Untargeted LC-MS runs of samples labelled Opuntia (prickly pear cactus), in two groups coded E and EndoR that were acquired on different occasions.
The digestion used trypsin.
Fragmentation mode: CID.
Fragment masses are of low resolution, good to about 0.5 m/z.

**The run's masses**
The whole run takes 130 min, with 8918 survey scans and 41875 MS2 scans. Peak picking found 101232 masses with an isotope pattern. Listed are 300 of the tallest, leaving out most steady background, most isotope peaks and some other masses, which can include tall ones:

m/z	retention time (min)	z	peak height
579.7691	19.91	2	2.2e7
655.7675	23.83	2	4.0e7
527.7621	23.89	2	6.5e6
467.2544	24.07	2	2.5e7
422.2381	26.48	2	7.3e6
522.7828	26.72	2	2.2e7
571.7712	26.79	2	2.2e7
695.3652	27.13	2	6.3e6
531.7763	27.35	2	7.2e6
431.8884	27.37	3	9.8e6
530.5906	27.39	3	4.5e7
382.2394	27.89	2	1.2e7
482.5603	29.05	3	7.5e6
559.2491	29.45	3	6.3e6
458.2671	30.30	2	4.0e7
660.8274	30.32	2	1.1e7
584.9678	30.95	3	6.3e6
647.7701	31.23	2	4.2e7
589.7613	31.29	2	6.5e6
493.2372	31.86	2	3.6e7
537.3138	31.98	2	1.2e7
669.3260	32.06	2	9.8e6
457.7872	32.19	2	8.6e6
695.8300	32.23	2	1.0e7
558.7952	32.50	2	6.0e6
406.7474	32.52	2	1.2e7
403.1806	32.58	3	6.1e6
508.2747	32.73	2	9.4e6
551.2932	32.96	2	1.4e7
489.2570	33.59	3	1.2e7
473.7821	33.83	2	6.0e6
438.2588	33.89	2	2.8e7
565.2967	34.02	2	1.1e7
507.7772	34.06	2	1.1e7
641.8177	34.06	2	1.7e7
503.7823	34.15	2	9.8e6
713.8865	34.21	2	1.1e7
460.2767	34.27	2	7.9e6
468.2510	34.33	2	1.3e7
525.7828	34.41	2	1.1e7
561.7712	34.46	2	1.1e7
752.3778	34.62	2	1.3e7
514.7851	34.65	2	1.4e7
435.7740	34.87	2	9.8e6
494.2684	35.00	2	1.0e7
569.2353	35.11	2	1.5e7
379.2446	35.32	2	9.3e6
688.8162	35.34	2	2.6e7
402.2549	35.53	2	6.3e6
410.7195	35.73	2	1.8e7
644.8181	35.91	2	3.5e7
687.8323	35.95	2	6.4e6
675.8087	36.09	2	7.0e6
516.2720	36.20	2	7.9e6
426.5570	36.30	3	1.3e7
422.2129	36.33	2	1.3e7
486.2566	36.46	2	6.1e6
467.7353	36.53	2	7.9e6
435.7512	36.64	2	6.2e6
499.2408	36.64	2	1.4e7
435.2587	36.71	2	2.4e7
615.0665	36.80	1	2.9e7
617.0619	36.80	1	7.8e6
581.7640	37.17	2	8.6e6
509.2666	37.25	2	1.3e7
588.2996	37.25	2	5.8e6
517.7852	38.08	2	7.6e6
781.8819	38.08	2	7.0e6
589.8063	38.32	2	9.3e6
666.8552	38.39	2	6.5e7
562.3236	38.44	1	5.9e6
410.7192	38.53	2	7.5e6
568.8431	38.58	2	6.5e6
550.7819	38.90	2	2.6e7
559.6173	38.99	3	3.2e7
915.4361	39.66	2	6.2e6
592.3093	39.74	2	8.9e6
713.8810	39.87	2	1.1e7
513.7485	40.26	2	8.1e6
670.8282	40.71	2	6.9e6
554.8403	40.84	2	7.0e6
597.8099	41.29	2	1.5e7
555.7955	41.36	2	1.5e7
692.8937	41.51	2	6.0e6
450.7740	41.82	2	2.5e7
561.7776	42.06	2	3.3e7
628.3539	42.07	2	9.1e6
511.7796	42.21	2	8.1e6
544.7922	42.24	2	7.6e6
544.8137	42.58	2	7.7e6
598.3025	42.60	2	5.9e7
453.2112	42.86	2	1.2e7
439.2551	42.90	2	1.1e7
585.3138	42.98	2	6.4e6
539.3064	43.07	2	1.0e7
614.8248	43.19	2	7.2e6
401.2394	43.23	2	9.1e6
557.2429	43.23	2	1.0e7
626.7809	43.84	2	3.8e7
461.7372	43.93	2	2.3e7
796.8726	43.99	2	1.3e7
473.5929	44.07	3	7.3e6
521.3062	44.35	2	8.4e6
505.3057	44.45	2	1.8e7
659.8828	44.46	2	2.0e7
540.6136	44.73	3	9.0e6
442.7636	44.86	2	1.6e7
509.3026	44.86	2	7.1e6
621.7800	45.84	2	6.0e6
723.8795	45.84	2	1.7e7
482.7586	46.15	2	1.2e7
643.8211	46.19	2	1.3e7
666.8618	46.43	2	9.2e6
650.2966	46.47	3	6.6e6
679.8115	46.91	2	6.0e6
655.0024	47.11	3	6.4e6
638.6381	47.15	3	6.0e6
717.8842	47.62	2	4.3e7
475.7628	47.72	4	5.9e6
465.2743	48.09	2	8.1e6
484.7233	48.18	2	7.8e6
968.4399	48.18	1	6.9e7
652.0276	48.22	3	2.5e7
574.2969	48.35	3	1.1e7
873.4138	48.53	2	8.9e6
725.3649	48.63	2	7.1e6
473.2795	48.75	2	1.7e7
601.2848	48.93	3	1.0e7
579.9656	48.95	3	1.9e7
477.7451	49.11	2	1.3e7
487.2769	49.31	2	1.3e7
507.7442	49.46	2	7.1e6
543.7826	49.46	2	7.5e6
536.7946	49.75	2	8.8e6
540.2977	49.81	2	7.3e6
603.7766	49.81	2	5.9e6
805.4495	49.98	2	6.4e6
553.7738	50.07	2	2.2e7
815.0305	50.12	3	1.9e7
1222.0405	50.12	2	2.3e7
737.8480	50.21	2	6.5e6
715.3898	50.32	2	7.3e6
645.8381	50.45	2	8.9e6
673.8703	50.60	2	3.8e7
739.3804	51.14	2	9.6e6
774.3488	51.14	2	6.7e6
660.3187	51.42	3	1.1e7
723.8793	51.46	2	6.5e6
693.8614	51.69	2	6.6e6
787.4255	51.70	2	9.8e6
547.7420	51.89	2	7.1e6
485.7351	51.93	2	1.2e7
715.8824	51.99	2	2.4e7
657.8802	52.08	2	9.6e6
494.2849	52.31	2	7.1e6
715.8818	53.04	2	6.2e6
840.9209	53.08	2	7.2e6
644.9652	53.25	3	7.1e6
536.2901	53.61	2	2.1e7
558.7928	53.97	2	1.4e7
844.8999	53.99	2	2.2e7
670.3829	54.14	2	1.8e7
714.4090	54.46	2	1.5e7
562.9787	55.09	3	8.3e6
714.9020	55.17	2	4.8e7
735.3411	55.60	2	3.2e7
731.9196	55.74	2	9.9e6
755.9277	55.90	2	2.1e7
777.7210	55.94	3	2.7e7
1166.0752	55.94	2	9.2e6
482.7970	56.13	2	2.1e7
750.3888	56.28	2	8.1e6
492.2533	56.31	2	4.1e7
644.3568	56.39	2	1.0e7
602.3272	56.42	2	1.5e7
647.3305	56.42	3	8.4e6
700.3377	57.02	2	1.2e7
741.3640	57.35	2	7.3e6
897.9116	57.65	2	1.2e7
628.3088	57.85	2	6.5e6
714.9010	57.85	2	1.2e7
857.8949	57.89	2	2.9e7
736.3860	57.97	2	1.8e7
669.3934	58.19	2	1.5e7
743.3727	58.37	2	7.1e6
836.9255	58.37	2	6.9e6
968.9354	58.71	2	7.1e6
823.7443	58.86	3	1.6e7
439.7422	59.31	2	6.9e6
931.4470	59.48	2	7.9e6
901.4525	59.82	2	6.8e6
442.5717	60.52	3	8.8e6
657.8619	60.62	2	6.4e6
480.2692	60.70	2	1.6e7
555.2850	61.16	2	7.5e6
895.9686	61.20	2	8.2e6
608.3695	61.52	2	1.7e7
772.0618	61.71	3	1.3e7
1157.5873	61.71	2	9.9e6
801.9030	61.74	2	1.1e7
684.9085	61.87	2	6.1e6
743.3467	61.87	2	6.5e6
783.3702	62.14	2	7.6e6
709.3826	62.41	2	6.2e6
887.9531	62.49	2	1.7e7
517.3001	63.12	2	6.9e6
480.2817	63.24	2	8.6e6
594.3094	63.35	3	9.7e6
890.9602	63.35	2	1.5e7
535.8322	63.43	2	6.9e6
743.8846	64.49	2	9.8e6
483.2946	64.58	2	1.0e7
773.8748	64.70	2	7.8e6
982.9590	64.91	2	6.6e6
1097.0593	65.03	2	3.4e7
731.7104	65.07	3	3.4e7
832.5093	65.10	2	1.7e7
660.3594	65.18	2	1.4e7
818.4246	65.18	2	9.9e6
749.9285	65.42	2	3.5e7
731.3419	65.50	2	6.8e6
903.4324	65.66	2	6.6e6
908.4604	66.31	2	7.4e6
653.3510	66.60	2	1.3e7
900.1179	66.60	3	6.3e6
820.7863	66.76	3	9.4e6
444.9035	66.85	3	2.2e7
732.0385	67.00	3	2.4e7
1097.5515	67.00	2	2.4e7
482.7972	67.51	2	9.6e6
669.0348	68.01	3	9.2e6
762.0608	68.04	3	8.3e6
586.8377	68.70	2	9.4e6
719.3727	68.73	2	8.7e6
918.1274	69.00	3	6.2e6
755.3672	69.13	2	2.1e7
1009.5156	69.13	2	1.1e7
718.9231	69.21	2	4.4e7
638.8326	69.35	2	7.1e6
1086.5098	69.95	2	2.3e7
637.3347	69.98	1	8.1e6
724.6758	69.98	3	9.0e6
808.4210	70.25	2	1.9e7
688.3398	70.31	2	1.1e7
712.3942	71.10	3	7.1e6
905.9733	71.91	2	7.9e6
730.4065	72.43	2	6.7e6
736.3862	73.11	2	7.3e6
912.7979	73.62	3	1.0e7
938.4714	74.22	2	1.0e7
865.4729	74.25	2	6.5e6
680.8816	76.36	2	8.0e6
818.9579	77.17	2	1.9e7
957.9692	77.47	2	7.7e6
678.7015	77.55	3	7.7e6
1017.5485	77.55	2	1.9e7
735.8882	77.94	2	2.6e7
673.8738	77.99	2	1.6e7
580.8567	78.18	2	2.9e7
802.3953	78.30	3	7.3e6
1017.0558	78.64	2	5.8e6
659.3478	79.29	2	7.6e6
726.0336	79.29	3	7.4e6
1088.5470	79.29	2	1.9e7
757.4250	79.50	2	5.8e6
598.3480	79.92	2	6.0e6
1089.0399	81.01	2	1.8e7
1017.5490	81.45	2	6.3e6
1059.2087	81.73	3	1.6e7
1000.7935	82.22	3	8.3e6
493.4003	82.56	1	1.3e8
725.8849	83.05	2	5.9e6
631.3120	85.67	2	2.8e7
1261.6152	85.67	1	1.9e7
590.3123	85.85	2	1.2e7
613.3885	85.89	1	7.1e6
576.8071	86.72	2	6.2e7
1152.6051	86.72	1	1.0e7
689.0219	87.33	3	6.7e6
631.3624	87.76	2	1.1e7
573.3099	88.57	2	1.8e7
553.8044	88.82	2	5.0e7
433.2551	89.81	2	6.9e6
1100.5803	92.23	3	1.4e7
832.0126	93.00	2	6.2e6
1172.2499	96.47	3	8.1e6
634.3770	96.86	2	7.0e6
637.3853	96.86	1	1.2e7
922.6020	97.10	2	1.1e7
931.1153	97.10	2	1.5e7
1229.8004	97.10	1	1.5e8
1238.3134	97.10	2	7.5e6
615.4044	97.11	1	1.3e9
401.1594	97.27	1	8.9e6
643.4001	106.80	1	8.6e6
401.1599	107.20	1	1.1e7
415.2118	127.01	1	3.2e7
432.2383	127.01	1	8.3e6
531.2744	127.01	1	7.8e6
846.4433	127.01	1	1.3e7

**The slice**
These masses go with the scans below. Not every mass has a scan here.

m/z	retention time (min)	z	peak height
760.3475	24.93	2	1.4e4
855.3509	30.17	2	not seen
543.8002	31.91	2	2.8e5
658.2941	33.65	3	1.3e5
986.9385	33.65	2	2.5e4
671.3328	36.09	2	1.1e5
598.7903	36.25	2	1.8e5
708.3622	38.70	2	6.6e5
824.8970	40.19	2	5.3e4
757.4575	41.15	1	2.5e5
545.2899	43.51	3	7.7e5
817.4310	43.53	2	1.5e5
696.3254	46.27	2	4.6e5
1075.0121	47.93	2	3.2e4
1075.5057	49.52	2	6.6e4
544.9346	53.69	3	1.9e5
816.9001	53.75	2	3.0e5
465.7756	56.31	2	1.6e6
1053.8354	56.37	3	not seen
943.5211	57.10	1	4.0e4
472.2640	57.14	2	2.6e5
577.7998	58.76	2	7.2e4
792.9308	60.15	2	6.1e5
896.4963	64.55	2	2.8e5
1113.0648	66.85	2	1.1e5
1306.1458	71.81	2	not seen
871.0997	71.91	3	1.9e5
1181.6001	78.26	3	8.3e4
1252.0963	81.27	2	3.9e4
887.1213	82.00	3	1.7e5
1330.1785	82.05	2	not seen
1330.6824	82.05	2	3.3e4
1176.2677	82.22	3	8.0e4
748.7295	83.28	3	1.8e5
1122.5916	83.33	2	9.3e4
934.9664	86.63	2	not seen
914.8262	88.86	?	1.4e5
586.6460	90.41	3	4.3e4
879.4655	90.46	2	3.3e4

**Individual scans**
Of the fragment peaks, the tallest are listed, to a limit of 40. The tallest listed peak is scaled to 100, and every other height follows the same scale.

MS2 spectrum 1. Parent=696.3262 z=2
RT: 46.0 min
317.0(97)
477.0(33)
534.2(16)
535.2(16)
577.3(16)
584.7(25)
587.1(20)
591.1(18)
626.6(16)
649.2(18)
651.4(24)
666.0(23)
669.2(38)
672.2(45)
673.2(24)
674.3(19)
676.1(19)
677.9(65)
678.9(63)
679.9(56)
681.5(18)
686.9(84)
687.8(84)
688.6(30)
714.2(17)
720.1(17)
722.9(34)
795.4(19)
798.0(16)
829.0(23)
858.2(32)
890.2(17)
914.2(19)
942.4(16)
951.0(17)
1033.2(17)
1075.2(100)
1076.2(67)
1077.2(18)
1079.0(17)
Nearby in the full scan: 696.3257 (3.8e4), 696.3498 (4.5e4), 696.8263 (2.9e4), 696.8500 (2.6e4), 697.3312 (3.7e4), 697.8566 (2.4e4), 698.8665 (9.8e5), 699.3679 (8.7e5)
Match: QAIQDLENYPSN 0.45
Identified fragments:
ion	m/z
b9+	1075.2
y3+	317.0
precursor-H2O++	686.9
b9+ M+1	1076.2
b6+	669.2
y6+	722.9
y8+	951.0
y9+	1079.0
b7+	798.0

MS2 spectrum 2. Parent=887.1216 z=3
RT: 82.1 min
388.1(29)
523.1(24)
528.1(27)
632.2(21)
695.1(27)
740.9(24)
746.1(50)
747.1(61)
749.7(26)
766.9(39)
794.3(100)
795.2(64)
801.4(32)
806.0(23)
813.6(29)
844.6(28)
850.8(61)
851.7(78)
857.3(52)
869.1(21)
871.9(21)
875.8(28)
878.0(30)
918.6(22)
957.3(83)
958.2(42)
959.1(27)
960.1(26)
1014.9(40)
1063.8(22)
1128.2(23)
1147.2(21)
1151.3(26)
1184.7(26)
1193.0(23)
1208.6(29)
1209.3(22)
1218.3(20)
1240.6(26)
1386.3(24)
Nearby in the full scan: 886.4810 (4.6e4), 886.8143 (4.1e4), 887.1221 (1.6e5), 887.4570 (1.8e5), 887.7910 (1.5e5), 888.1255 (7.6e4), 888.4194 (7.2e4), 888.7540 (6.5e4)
Match: IIETAGDNEALLFEALNVNDEIQK 0.90
Identified fragments:
ion	m/z
b15++	794.3
b18++	957.3
b16++	850.8
y6+	746.1
b19++	1014.9
y13++	766.9
y3+	388.1
b5+	528.1
b14-H2O++	749.7
b12+	1240.6
b22++	1193.0
y5+	632.2

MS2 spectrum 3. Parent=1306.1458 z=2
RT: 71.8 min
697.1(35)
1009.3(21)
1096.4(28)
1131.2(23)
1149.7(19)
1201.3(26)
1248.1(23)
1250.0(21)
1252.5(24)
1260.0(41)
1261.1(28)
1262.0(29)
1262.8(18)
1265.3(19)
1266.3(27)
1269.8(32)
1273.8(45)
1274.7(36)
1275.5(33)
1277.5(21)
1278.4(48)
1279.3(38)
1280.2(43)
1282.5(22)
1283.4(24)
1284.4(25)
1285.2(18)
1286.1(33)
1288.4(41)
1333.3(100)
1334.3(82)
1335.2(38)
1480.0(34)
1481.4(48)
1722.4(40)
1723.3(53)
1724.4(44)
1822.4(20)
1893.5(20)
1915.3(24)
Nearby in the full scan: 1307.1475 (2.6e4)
Match: M(+15.99)TGADGGLAVNQFPLNQAISSYGVGK 0.60
Identified fragments:
ion	m/z
y13+	1333.3
y13+ M+1	1334.3
b13+	1278.4
b13+ M+1	1279.3
y7+	697.1
b12+	1131.2
y10+	1009.3

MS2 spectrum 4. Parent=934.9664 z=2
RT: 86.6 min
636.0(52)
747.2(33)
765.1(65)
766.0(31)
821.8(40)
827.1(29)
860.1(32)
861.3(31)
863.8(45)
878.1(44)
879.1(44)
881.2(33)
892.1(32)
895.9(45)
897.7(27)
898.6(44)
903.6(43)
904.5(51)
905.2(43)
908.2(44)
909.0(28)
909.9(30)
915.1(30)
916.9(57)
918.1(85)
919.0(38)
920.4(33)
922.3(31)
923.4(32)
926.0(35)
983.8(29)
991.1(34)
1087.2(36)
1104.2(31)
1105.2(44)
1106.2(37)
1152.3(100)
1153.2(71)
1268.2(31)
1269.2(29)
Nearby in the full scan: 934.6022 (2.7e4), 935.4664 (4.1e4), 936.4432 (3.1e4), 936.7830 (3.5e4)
Match: ILFNLYNLLEDEC(+57.02)GR 0.99
Identified fragments:
ion	m/z
y6+	765.1
y5+	636.0
y7+	878.1
y9+	1105.2
y13++	821.8
y9+ M+1	1106.2
precursor-H2O++	926.0
y8+	991.1
y10+	1268.2
y6+ M+1	766.0
y10+ M+1	1269.2

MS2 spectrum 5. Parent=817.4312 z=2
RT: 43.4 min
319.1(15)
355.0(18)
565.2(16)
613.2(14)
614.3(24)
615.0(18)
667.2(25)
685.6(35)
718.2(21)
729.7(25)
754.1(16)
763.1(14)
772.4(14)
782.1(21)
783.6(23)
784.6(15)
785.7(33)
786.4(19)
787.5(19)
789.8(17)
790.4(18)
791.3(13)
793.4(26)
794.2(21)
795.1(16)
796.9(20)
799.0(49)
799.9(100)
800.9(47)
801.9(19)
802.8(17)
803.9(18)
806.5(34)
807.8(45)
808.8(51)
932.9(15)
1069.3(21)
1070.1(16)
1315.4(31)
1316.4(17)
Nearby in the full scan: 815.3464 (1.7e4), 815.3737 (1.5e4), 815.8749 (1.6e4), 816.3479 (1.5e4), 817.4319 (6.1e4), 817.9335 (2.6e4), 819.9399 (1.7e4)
Match: RLLLNESNEFVGDK 0.60
Identified fragments:
ion	m/z
b11+	1315.4
b9+	1069.3
a3+	355.0
b11+ M+1	1316.4
b9+ M+1	1070.1
y5+	565.2
y3+	319.1

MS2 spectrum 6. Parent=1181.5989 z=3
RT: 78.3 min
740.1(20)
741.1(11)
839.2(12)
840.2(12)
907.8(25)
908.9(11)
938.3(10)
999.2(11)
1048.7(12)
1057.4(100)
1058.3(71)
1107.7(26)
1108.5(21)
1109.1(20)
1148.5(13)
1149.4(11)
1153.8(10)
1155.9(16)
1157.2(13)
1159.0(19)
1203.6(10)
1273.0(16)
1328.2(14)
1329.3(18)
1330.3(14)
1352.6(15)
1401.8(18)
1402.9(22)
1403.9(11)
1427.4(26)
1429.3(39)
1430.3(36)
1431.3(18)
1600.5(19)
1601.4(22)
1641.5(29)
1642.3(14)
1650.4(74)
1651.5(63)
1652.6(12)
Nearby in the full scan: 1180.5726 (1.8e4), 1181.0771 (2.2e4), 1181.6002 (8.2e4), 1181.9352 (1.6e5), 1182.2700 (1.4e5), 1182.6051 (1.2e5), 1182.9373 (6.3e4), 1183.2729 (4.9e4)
Match: KIEM(+15.99)TAPVITEVTPSDGPLC(+57.02)QSSFVVSFYVPK 0.90
Identified fragments:
ion	m/z
y19++	1057.4
b30++	1650.4
b30-H2O++	1641.5
y26++	1427.4
y16++	907.8
y20++	1108.5
y24++	1329.3
y23++	1273.0
b25++	1352.6
y19-H2O++	1048.7
y7+	839.2
y8+	938.3

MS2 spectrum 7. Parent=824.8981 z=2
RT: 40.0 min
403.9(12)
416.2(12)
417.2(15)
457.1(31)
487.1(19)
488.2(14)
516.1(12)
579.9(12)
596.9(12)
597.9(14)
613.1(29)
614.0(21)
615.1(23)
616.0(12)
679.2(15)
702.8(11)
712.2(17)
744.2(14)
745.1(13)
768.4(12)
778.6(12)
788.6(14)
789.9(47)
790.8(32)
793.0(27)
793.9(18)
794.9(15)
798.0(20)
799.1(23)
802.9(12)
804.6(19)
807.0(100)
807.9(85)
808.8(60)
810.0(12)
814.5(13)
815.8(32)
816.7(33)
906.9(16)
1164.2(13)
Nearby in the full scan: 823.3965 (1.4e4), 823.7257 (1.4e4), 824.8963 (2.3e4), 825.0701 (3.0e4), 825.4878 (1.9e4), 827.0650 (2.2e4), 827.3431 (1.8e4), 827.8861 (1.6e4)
Match: ILEEM(+15.99)DSAEQALQR 0.99
Identified fragments:
ion	m/z
precursor-NH3++	816.7
precursor-H2O++	815.8
a4+	457.1
y5+	615.1
y4+	487.1
y6+	744.2
y10+	1164.2
y3+	416.2
y5+ M+1	616.0
y13++	768.4

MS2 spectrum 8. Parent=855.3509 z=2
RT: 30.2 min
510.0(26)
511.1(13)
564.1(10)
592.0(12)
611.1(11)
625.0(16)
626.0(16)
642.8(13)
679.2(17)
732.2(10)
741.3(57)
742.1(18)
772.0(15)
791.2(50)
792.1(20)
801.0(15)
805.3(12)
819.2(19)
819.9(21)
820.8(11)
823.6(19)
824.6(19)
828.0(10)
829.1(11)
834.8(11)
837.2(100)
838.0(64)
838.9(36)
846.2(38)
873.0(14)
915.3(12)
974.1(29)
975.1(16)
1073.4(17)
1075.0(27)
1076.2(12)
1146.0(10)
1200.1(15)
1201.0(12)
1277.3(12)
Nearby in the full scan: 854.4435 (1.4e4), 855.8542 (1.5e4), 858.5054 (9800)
Match: VEYGDATTTM(+15.99)DPADAH 0.99
Identified fragments:
ion	m/z
b8+	837.2
b8+ M+1	838.0
y14++	741.3
precursor-H2O++	846.2
y9+	974.1
y5+	510.0
b8-H2O+	819.2
y9+ M+1	975.1
y6+	625.0
y7+	772.0
b11+	1200.1
y8+	873.0
b11+ M+1	1201.0
b5+	564.1

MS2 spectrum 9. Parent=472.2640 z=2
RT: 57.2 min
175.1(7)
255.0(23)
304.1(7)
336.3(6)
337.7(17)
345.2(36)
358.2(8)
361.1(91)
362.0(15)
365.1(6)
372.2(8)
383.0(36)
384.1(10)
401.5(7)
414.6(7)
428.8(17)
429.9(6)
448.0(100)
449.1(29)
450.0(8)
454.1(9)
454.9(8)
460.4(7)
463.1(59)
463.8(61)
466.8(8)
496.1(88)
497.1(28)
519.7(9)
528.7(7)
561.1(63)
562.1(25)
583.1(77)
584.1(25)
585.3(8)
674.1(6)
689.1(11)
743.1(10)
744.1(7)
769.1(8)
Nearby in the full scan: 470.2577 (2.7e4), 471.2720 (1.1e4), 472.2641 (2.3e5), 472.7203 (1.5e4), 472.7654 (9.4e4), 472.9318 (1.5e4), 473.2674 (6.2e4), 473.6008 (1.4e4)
Match: TAPLLSGER 0.90; alternatively GPEVLSSVR 0.10
Identified fragments, taking the likeliest candidate:
ion	m/z
y4+	448.0
y3+	361.1
b5+	496.1
b6+	583.1
y5+	561.1
precursor-H2O++	463.1
b4+	383.0
y4+ M+1	449.1
b5+ M+1	497.1
b6+ M+1	584.1
y5+ M+1	562.1
y6++	337.7
y3+ M+1	362.0
b4+ M+1	384.1
b8+	769.1
y1+	175.1
y2+	304.1
y6+	674.1
b4-H2O+	365.1

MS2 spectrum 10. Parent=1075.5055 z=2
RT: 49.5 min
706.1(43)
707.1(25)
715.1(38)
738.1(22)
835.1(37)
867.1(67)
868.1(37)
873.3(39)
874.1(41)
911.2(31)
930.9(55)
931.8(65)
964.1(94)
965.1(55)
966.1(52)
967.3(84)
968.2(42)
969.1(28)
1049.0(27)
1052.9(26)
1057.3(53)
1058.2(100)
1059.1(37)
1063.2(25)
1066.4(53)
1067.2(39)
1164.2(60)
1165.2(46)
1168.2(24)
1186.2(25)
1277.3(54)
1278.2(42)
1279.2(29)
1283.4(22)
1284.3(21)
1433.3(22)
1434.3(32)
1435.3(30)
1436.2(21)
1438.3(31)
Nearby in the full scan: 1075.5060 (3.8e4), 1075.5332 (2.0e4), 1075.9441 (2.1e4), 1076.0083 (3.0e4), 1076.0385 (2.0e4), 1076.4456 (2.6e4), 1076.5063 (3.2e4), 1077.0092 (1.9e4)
Match: TDIN(+0.98)GNTGVLTVEEGGASC(+57.02)VR 0.65; alternatively TDINGN(+0.98)TGVLTVEEGGASC(+57.02)VR 0.15
Identified fragments, taking the likeliest candidate:
ion	m/z
y9+	964.1
y19++	967.3
y11+	1164.2
y9+ M+1	965.1
y12+	1277.3
precursor-H2O++	1066.4
y11+ M+1	1165.2
y7+	706.1
y12+ M+1	1278.2
b9+	873.3
y8+	835.1
y10+	1063.2
y7+ M+1	707.1
b12+	1186.2
b12-H2O+	1168.2
y14+	1433.3

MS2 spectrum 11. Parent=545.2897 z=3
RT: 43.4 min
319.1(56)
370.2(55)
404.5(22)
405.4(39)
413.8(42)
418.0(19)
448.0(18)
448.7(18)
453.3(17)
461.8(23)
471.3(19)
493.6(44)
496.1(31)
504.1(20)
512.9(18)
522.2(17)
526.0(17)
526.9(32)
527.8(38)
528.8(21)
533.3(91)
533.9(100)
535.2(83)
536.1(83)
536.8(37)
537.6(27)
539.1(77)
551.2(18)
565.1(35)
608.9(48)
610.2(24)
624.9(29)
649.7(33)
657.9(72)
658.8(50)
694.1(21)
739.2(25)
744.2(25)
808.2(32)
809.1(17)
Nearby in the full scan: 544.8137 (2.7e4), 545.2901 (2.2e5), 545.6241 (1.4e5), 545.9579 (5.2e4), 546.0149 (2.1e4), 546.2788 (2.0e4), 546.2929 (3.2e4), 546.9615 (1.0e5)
Match: RLLLNESNEFVGDK 0.99
Identified fragments:
ion	m/z
precursor-H2O+++	539.1
y3+	319.1
b6++	370.2
b10++	608.9
b7++	413.8
y5+	565.1
y7+	808.2
b4+	496.1
b13++	744.2
b6+ or y13++	739.2
b5+	610.2
y7++	404.5
y6+	694.1
y4+	418.0
y8++	448.0
y9++	512.9
y7+ M+1	809.1

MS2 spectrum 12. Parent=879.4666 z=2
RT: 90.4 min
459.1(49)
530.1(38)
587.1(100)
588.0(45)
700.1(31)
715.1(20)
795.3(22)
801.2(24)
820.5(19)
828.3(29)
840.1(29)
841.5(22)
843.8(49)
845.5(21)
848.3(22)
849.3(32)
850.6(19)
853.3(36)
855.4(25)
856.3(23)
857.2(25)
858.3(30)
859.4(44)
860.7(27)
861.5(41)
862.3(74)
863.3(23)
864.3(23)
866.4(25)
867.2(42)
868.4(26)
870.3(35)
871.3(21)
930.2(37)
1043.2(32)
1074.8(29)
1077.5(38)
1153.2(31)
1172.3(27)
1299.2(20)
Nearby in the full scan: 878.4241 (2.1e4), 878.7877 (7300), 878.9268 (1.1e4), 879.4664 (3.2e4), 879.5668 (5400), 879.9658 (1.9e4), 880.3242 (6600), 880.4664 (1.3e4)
Match: VDVQC(+57.02)ILETLGAGLGGR 0.90
Identified fragments:
ion	m/z
y7+	587.1
y5+	459.1
y7+ M+1	588.0
y6+	530.1
y10+	930.2
precursor-H2O++	870.3
y11+	1043.2
y8+	700.1
b7+	828.3
y9+	801.2
b6+	715.1

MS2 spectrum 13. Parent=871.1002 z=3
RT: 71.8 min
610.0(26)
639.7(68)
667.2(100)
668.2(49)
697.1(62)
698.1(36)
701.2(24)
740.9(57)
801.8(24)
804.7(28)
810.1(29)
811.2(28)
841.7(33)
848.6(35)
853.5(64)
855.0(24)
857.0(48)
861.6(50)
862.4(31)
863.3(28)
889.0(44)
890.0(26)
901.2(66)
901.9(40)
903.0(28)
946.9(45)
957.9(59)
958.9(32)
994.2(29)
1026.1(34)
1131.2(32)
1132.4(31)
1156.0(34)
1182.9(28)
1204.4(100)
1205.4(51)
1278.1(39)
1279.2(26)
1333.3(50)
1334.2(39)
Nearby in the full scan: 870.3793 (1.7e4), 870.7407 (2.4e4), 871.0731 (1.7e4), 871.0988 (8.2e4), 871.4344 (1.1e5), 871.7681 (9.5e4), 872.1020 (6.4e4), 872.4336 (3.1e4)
Match: M(+15.99)TGADGGLAVNQFPLNQAISSYGVGK 0.90
Identified fragments:
ion	m/z
y13++	667.2
b24++	1204.4
b13++	639.7
b18++	901.2
y7+	697.1
b19++	957.9
y14++	740.9
y16++	861.6
y13+	1333.3
y18++	946.9
b10+	889.0
b13+	1278.1
y13+ M+1	1334.2
y7+ M+1	698.1
b12+	1131.2
y19-H2O++	994.2
y8+	810.1
y15++	804.7
y6+	610.0
b10+ M+1	890.0
b13+ M+1	1279.2
b16++	801.8

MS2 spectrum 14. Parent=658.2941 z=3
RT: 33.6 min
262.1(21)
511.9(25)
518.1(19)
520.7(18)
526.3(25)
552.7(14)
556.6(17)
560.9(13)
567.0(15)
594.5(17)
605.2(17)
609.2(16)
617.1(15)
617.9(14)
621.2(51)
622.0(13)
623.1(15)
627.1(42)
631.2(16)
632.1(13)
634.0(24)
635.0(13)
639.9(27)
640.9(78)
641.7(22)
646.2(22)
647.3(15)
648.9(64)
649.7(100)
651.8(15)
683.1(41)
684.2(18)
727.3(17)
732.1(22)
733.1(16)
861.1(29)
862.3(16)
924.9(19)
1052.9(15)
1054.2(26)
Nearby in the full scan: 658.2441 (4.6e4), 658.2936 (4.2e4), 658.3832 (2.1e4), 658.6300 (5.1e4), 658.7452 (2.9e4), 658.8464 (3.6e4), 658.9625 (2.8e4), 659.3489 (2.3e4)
Match: SLHDVC(+57.02)QSGQEDEEALR 0.90
Identified fragments:
ion	m/z
b11++	621.2
y11++	631.2
y5+	617.1

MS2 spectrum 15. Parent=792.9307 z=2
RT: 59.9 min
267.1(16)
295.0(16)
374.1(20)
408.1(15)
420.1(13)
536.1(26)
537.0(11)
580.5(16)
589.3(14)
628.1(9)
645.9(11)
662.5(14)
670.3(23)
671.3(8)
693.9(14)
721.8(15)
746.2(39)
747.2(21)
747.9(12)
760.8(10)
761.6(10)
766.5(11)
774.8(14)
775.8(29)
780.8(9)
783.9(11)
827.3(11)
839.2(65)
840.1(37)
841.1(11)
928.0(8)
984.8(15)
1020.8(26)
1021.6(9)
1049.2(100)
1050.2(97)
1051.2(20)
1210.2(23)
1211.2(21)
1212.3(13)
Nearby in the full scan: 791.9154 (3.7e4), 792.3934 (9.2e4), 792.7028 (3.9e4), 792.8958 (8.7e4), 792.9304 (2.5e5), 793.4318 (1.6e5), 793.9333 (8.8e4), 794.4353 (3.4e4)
Match: FFLQPLPPAEAAQR 0.90
Identified fragments:
ion	m/z
y10+	1049.2
y8+	839.2
b6+	746.2
y8+ M+1	840.1
b4+	536.1
b6+ M+1	747.2
y3+	374.1
b2+	295.0
a2+	267.1
b3+	408.1
y11++	589.3
y8++	420.1
y12++	645.9
b4+ M+1	537.0
precursor-H2O++	783.9
y6-NH3+	628.1

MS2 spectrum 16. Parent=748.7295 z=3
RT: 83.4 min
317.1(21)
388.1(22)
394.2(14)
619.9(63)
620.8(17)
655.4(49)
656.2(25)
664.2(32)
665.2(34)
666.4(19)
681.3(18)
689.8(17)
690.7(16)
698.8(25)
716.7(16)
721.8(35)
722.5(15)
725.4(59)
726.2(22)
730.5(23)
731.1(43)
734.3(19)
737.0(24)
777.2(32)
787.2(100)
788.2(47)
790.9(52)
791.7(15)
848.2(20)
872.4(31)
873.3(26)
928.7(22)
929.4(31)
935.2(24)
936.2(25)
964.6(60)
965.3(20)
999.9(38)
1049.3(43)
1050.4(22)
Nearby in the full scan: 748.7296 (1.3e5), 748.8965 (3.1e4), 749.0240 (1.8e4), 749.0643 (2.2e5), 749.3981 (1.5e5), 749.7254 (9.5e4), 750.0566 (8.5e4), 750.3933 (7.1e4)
Match: VPVTMFGGTANYASALYLAAVK 0.90
Identified fragments:
ion	m/z
b12++	619.9
b19++	964.6
b15-H2O++	725.4
b16++	790.9
b13++	655.4
b21++	1049.3
b20++	999.9
y6+	664.2
y7+	777.2
b18++	929.4
b17++	872.4
b14++	698.8
y9+	935.2
y4+	388.1
y3+	317.1
y8+	848.2
b15++	734.3
b14-H2O++	689.8

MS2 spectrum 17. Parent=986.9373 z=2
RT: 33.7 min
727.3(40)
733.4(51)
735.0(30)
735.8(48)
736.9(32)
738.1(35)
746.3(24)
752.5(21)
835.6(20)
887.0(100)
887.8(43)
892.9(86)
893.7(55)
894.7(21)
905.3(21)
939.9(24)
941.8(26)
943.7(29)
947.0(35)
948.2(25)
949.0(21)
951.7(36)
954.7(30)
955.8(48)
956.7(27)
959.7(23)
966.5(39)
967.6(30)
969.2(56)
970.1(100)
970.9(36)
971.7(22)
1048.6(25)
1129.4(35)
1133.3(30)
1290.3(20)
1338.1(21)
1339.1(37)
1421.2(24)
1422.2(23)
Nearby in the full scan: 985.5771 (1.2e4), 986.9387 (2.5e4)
Match: SLHDVC(+57.02)QSGQEDEEALR 0.90
Identified fragments:
ion	m/z
y15++	887.0
b9-H2O+	966.5
y10+	1133.3
b9-H2O+ M+1	967.6
y16++	943.7

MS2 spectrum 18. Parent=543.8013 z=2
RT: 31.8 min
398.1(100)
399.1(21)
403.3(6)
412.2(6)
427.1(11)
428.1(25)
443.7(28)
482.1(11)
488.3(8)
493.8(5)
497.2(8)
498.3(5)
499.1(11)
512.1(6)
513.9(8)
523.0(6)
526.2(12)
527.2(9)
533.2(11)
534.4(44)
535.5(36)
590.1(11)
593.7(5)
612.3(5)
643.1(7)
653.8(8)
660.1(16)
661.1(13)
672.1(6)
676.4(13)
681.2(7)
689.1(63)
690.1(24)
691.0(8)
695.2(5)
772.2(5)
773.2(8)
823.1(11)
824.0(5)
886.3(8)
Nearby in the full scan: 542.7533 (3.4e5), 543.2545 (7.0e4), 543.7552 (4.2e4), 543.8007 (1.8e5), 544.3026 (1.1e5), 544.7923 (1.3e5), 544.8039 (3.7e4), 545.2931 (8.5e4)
Match: GGAQLYVPPGK 0.90
Identified fragments:
ion	m/z
y4+	398.1
b7+	689.1
precursor-H2O++	534.4
b7+ M+1	690.1
y4+ M+1	399.1
y6+	660.1
b5+	427.1
b6+	590.1
y7+	773.2
y5+	497.2
b7-NH3+	672.1

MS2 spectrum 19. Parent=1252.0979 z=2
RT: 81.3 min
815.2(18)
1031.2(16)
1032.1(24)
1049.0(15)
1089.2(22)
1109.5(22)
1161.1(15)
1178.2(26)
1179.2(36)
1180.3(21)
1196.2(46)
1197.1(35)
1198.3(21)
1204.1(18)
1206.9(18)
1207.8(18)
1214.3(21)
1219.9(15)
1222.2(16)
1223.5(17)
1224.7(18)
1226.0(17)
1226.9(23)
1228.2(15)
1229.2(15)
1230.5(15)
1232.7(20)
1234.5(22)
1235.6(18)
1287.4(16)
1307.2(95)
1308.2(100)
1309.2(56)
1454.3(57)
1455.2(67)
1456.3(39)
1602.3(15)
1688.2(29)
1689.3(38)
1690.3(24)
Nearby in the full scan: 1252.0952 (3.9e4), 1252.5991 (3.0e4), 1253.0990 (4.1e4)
Match: NLTEDEISFFPQSAANYMNLAK 0.60
Identified fragments:
ion	m/z
y12+	1307.2
y13+	1454.3
b10+	1196.2
b10-NH3+	1179.2
b10+ M+1	1197.1
b10-H2O+	1178.2
b9-NH3+	1032.1
b10-NH3+ M+1	1180.3
b7+	815.2
b9-H2O+	1031.2

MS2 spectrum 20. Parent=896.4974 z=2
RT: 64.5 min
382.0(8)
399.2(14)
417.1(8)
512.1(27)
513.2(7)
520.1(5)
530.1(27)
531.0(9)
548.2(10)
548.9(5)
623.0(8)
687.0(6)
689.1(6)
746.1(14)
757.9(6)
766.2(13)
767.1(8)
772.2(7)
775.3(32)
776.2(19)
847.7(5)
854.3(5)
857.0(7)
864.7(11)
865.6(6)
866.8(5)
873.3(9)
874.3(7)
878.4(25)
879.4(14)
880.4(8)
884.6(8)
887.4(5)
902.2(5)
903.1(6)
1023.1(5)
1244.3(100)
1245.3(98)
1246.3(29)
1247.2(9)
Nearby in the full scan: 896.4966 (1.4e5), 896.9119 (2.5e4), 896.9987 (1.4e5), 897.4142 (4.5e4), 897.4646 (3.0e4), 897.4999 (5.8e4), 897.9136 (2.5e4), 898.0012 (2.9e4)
Match: FTLSVPSSAGVGLTATGVK 0.90
Identified fragments:
ion	m/z
y14+	1244.3
y14+ M+1	1245.3
b5-H2O+	530.1
y8+	746.1
b5+	548.2
b5-H2O+ M+1	531.0
y14++	623.0
y17++	772.2
y7+	689.1
precursor-H2O++	887.4
a5+	520.1
y10+	902.2

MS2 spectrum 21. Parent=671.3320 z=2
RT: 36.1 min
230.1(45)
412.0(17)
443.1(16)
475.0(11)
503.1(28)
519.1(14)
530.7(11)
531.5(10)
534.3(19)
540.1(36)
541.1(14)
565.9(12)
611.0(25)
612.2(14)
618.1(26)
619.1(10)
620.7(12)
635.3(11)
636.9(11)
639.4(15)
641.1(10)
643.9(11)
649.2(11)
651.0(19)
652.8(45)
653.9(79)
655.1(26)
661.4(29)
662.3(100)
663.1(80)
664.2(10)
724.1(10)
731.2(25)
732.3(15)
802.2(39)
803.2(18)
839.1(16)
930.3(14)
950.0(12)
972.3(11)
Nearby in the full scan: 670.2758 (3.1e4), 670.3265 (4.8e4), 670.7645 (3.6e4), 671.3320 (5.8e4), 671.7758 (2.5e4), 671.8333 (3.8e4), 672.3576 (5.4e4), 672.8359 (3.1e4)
Match: (-17.03)-QYHQALDASVAR 0.99
Identified fragments:
ion	m/z
precursor-H2O++	662.3
y8+	802.2
b4+	540.1
y5+	503.1
y6+	618.1
b5+	611.0
y7+	731.2
y10++	534.3
y8+ M+1	803.2
b3+	412.0
b7+	839.1
y7+ M+1	732.3
y9+	930.3
b4+ M+1	541.1
y6+ M+1	619.1
b6+	724.1

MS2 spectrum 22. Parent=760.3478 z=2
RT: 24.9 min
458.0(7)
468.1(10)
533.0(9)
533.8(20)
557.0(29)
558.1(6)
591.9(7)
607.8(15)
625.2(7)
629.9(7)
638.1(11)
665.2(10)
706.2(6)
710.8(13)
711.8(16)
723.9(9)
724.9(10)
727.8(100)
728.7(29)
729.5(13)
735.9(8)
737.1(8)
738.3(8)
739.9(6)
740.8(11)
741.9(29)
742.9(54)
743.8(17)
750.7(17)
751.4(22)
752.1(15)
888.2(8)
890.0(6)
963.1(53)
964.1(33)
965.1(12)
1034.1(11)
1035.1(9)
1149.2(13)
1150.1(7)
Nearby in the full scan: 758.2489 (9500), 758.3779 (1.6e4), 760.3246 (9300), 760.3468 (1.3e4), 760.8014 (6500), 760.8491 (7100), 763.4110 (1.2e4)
Match: AAEVDAPTSDEATSR 0.90
Identified fragments:
ion	m/z
y9+	963.1
y9+ M+1	964.1
b6+	557.0
precursor-H2O++	751.4
y11+	1149.2
y10+	1034.1
b5-H2O+	468.1
y10+ M+1	1035.1
b8-H2O+	737.1
a5+	458.0
y11+ M+1	1150.1
b6+ M+1	558.1

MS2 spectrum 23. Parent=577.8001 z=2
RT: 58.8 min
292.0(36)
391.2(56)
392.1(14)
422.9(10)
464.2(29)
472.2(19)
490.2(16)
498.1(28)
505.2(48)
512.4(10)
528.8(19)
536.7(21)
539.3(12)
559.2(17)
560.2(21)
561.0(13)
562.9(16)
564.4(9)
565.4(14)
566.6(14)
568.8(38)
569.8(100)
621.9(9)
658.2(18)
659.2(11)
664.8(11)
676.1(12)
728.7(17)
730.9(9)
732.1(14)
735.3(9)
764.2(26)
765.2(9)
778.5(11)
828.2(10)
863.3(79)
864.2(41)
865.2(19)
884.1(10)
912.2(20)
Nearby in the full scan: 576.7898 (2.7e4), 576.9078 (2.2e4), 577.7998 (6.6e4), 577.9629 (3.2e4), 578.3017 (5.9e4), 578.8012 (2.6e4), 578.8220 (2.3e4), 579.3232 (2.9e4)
Match: YQMELVPFK 0.40
Identified fragments:
ion	m/z
precursor-NH3++	569.8
y7+	863.3
y3+	391.2
y7+ M+1	864.2
precursor-H2O++	568.8
b2+	292.0
b6+	764.2
y4+	490.2
y3+ M+1	392.1
y6+	732.1
b3+	422.9
b6+ M+1	765.2

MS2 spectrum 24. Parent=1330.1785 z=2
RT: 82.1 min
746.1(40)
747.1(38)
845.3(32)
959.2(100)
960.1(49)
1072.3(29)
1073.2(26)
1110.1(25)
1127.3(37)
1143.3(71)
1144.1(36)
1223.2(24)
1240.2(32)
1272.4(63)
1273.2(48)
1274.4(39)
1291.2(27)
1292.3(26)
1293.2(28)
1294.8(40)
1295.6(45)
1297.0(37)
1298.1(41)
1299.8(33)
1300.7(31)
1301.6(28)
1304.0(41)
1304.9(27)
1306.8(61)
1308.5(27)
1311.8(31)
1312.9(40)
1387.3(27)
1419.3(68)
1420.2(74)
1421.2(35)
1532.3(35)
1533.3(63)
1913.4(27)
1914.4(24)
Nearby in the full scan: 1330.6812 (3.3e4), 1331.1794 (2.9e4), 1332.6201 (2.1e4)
Match: IIETAGDNEALLFEALNVNDEIQK 0.80; alternatively IIETAGDNEALLFEALNINDEVQK 0.05
Identified fragments, taking the likeliest candidate:
ion	m/z
y8+	959.2
y12+ M+1	1420.2
y10+	1143.3
y12+	1419.3
y11+	1272.4
y8+ M+1	960.1
y11+ M+1	1273.2
y6+	746.1
b11+	1127.3
y10+ M+1	1144.1
y13+	1532.3
b12+	1240.2
y7+	845.3
y9+	1072.3
b13+	1387.3
b11-NH3+	1110.1
b12-NH3+	1223.2

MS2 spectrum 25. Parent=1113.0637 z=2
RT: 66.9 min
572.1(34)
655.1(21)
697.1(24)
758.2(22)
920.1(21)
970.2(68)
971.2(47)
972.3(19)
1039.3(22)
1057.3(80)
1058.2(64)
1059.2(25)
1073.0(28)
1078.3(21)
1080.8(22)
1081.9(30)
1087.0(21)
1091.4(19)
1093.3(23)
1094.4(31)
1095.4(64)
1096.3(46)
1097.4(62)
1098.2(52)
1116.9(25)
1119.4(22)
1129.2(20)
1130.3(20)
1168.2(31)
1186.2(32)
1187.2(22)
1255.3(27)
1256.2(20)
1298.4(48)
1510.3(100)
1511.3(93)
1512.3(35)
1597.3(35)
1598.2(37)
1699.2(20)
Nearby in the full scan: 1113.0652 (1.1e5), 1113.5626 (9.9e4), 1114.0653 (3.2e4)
Match: IVDQATSPNLESPDWGLNLR 0.90
Identified fragments:
ion	m/z
y13+	1510.3
y13+ M+1	1511.3
y9+	1057.3
y8+	970.2
y9+ M+1	1058.2
y8+ M+1	971.2
y14+ M+1	1598.2
y14+	1597.3
y5+	572.1
y10+	1186.2
b11+	1168.2
b12+	1255.3
b7-H2O+	697.1
b10+	1039.3
y10+ M+1	1187.2
y6+	758.2
b12+ M+1	1256.2

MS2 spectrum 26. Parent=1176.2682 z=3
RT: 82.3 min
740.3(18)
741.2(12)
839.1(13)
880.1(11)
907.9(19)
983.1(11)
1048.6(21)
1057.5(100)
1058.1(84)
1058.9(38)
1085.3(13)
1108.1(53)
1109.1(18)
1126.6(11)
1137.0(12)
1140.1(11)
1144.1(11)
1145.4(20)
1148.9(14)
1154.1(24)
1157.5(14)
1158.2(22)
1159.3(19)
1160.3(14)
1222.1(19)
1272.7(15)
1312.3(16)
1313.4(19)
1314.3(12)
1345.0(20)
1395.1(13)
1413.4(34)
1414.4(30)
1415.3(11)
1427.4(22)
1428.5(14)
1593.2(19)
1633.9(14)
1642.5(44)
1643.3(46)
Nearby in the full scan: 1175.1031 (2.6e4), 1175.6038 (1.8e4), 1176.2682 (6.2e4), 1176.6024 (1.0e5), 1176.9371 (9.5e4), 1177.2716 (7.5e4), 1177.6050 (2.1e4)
Relative to scan 6, this peptide measures about 15.99 Da lighter. The peaks in common include that scan's y7+, y16++, y19++, y20++, y23++ and y26++. Moved by the same mass, divided by the ion's charge: that scan's b25++ to 1345.0.
Match: KIEMTAPVITEVTPSDGPLC(+57.02)QSSFVVSFYVPK 0.90
Identified fragments:
ion	m/z
y19++	1057.5
y20++	1108.1
b13+	1413.4
b13+ M+1	1414.4
y26++	1427.4
b25++	1345.0
y22++	1222.1
y16++	907.9
y6+	740.3
b12+	1312.3
y23++	1272.7
y21++	1157.5
y7+	839.1
y9+	1085.3
b9+	983.1

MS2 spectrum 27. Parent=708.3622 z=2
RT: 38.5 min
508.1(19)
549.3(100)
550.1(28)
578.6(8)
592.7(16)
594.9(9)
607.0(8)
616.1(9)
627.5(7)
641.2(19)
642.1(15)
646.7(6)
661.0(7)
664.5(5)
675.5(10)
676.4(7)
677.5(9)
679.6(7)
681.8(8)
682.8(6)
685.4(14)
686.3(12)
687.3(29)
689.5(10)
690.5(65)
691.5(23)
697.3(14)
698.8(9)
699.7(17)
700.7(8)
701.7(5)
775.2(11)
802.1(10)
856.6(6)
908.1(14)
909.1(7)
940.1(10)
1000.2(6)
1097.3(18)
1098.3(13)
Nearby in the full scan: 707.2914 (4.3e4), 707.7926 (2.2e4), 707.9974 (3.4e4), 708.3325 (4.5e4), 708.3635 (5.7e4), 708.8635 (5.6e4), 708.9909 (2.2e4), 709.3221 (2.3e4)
Match: GSSSPPQPAVFVDK 0.99
Identified fragments:
ion	m/z
y10++	549.3
y4+	508.1
b7+	641.2
y10+	1097.3
y11++	592.7
b10+	908.1
y10+ M+1	1098.3
y7+	775.2
y5+	607.0
b10+ M+1	909.1
y6-NH3+	661.0
y13++	679.6
y9+	1000.2

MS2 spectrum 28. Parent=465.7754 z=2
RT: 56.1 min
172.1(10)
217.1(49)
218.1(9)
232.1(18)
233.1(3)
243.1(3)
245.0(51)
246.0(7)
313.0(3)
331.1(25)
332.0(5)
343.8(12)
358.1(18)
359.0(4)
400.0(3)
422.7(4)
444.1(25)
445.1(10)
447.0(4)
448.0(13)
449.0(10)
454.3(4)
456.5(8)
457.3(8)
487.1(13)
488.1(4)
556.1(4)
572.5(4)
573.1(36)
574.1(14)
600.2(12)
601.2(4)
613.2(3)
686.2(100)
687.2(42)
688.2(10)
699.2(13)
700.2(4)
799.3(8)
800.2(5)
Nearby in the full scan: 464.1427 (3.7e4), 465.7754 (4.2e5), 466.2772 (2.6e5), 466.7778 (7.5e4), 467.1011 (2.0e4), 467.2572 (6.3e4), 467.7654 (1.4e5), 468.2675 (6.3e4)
Match: MLLELVGR 0.99
Identified fragments:
ion	m/z
y6+	686.2
b2+	245.0
a2+	217.1
y6+ M+1	687.2
y5+	573.1
y3+	331.1
y4+	444.1
y2+	232.1
b3+	358.1
y5+ M+1	574.1
b6+	699.2
b4+	487.1
y6++	343.8
b5+	600.2
y4+ M+1	445.1
precursor-H2O++	456.5
y7+	799.3
y7+ M+1	800.2
b6+ M+1	700.2
b5+ M+1	601.2
b3+ M+1	359.0
y5-NH3+	556.1
b4+ M+1	488.1
y3-H2O+	313.0
y7++	400.0

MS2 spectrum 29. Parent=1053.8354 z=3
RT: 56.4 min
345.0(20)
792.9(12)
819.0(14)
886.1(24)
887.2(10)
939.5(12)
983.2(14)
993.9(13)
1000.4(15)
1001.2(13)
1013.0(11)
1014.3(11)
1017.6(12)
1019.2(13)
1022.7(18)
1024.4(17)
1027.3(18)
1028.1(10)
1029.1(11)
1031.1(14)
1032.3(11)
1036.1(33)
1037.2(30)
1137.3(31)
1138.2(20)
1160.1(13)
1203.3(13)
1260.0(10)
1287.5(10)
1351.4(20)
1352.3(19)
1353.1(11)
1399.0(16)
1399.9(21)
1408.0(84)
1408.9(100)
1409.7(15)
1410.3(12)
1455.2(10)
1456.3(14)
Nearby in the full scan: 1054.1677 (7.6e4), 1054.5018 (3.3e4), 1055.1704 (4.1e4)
Match: VVEQMEAVGTESGSTAKPVVIEDC(+57.02)GQLPDN 0.90
Identified fragments:
ion	m/z
b27++	1408.0
y22++	1137.3
y3+	345.0
b20++	1000.4
y15-H2O++	819.0
y19++	993.9
y25++ or b25++	1287.5

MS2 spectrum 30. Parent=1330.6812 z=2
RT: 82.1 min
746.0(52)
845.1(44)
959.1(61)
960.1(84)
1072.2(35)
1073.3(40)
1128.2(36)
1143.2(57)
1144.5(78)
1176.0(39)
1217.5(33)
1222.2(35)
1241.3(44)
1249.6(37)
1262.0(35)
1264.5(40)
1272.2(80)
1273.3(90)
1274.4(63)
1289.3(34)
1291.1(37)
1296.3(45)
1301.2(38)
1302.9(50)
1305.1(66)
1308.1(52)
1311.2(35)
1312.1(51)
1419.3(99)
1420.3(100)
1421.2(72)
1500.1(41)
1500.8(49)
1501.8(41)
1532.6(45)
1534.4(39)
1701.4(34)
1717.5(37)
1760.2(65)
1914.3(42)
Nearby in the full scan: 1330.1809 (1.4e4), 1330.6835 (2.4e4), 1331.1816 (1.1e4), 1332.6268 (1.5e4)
Match: IIETAGDNEALLFEALNVNDEIQK picked at isotope +1 0.60; alternatively IIETAGDN(+0.98)EALLFEALNVNDEIQK 0.20; alternatively IIETAGDNEALLFEALNINDEVQK picked at isotope +1 0.10
Identified fragments, taking the likeliest candidate:
ion	m/z
y12+ M+1	1420.3
y12+	1419.3
y23++	1273.3
y11+	1272.2
y8+	959.1
y10+	1143.2
y6+	746.0
y13+	1532.6
y7+	845.1
y9+	1072.2

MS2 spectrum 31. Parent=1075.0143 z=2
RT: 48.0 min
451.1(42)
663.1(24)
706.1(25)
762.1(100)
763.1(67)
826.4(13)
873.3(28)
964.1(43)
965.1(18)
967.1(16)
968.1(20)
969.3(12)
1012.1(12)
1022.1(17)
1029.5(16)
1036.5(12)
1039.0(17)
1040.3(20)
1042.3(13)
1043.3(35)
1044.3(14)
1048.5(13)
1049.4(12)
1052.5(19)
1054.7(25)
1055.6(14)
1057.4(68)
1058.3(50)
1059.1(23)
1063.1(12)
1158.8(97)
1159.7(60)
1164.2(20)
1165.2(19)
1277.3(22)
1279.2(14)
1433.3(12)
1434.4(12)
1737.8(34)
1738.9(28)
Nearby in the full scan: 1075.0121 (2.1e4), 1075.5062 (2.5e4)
Match: TDINGNTGVLTVEEGGASC(+57.02)VR 0.90
Identified fragments:
ion	m/z
y9+	964.1
y7+	706.1
y12+	1277.3
b10-NH3+	968.1
y11+	1164.2
y9+ M+1	965.1
b10-H2O+ or y19++	967.1
y14+ M+1	1434.4
y14+	1433.3
b10-NH3+ M+1	969.3
y10+	1063.1

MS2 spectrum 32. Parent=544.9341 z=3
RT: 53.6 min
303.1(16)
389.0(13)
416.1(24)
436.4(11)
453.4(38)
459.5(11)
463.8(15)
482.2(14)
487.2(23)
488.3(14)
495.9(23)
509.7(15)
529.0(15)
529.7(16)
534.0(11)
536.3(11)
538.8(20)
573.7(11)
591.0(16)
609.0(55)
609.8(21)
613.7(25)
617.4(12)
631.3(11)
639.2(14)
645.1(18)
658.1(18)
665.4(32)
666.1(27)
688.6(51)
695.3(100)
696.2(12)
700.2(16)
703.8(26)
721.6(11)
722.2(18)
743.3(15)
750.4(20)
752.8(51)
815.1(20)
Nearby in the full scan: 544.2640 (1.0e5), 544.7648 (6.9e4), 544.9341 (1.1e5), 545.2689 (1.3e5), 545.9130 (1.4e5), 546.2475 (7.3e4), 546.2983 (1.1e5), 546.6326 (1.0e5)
Match: ILEEMDSAEQALQR 0.99
Identified fragments:
ion	m/z
b11++	609.0
b12++	665.4
y12++	703.8
y3+	416.1
y4+	487.2
y2+	303.1
b9++ or y9++	509.7
y11++	639.2
b10++	573.7

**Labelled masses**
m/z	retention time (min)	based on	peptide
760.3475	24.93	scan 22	AAEVDAPTSDEATSR
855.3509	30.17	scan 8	VEYGDATTTM(+15.99)DPADAH
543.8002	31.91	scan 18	GGAQLYVPPGK
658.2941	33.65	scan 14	SLHDVC(+57.02)QSGQEDEEALR
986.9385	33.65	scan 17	SLHDVC(+57.02)QSGQEDEEALR
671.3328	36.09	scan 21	(-17.03)-QYHQALDASVAR
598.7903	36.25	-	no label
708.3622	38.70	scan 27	GSSSPPQPAVFVDK
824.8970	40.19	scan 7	ILEEM(+15.99)DSAEQALQR
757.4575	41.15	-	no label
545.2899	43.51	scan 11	RLLLNESNEFVGDK
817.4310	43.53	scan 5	RLLLNESNEFVGDK (uncertain)
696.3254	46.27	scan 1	QAIQDLENYPSN (only a guess)
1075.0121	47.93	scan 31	TDINGNTGVLTVEEGGASC(+57.02)VR
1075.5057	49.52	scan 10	TDIN(+0.98)GNTGVLTVEEGGASC(+57.02)VR (uncertain)
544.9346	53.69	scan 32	ILEEMDSAEQALQR
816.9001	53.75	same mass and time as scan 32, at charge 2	ILEEMDSAEQALQR
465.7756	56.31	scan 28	MLLELVGR
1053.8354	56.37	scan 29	VVEQMEAVGTESGSTAKPVVIEDC(+57.02)GQLPDN
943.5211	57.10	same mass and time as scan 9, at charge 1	TAPLLSGER
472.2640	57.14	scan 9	TAPLLSGER
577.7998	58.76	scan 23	YQMELVPFK (only a guess)
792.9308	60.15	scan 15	FFLQPLPPAEAAQR
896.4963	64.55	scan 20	FTLSVPSSAGVGLTATGVK
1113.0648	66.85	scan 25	IVDQATSPNLESPDWGLNLR
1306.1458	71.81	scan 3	M(+15.99)TGADGGLAVNQFPLNQAISSYGVGK (uncertain)
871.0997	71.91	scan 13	M(+15.99)TGADGGLAVNQFPLNQAISSYGVGK
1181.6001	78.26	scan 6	KIEM(+15.99)TAPVITEVTPSDGPLC(+57.02)QSSFVVSFYVPK
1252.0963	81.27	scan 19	NLTEDEISFFPQSAANYMNLAK (uncertain)
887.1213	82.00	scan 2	IIETAGDNEALLFEALNVNDEIQK
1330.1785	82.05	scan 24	IIETAGDNEALLFEALNVNDEIQK (uncertain)
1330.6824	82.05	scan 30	IIETAGDNEALLFEALNVNDEIQK picked at isotope +1 (uncertain)
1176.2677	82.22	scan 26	KIEMTAPVITEVTPSDGPLC(+57.02)QSSFVVSFYVPK
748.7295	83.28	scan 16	VPVTMFGGTANYASALYLAAVK
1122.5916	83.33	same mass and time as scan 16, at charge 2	VPVTMFGGTANYASALYLAAVK
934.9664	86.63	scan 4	ILFNLYNLLEDEC(+57.02)GR
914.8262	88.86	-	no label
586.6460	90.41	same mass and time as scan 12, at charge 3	VDVQC(+57.02)ILETLGAGLGGR
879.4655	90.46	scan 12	VDVQC(+57.02)ILETLGAGLGGR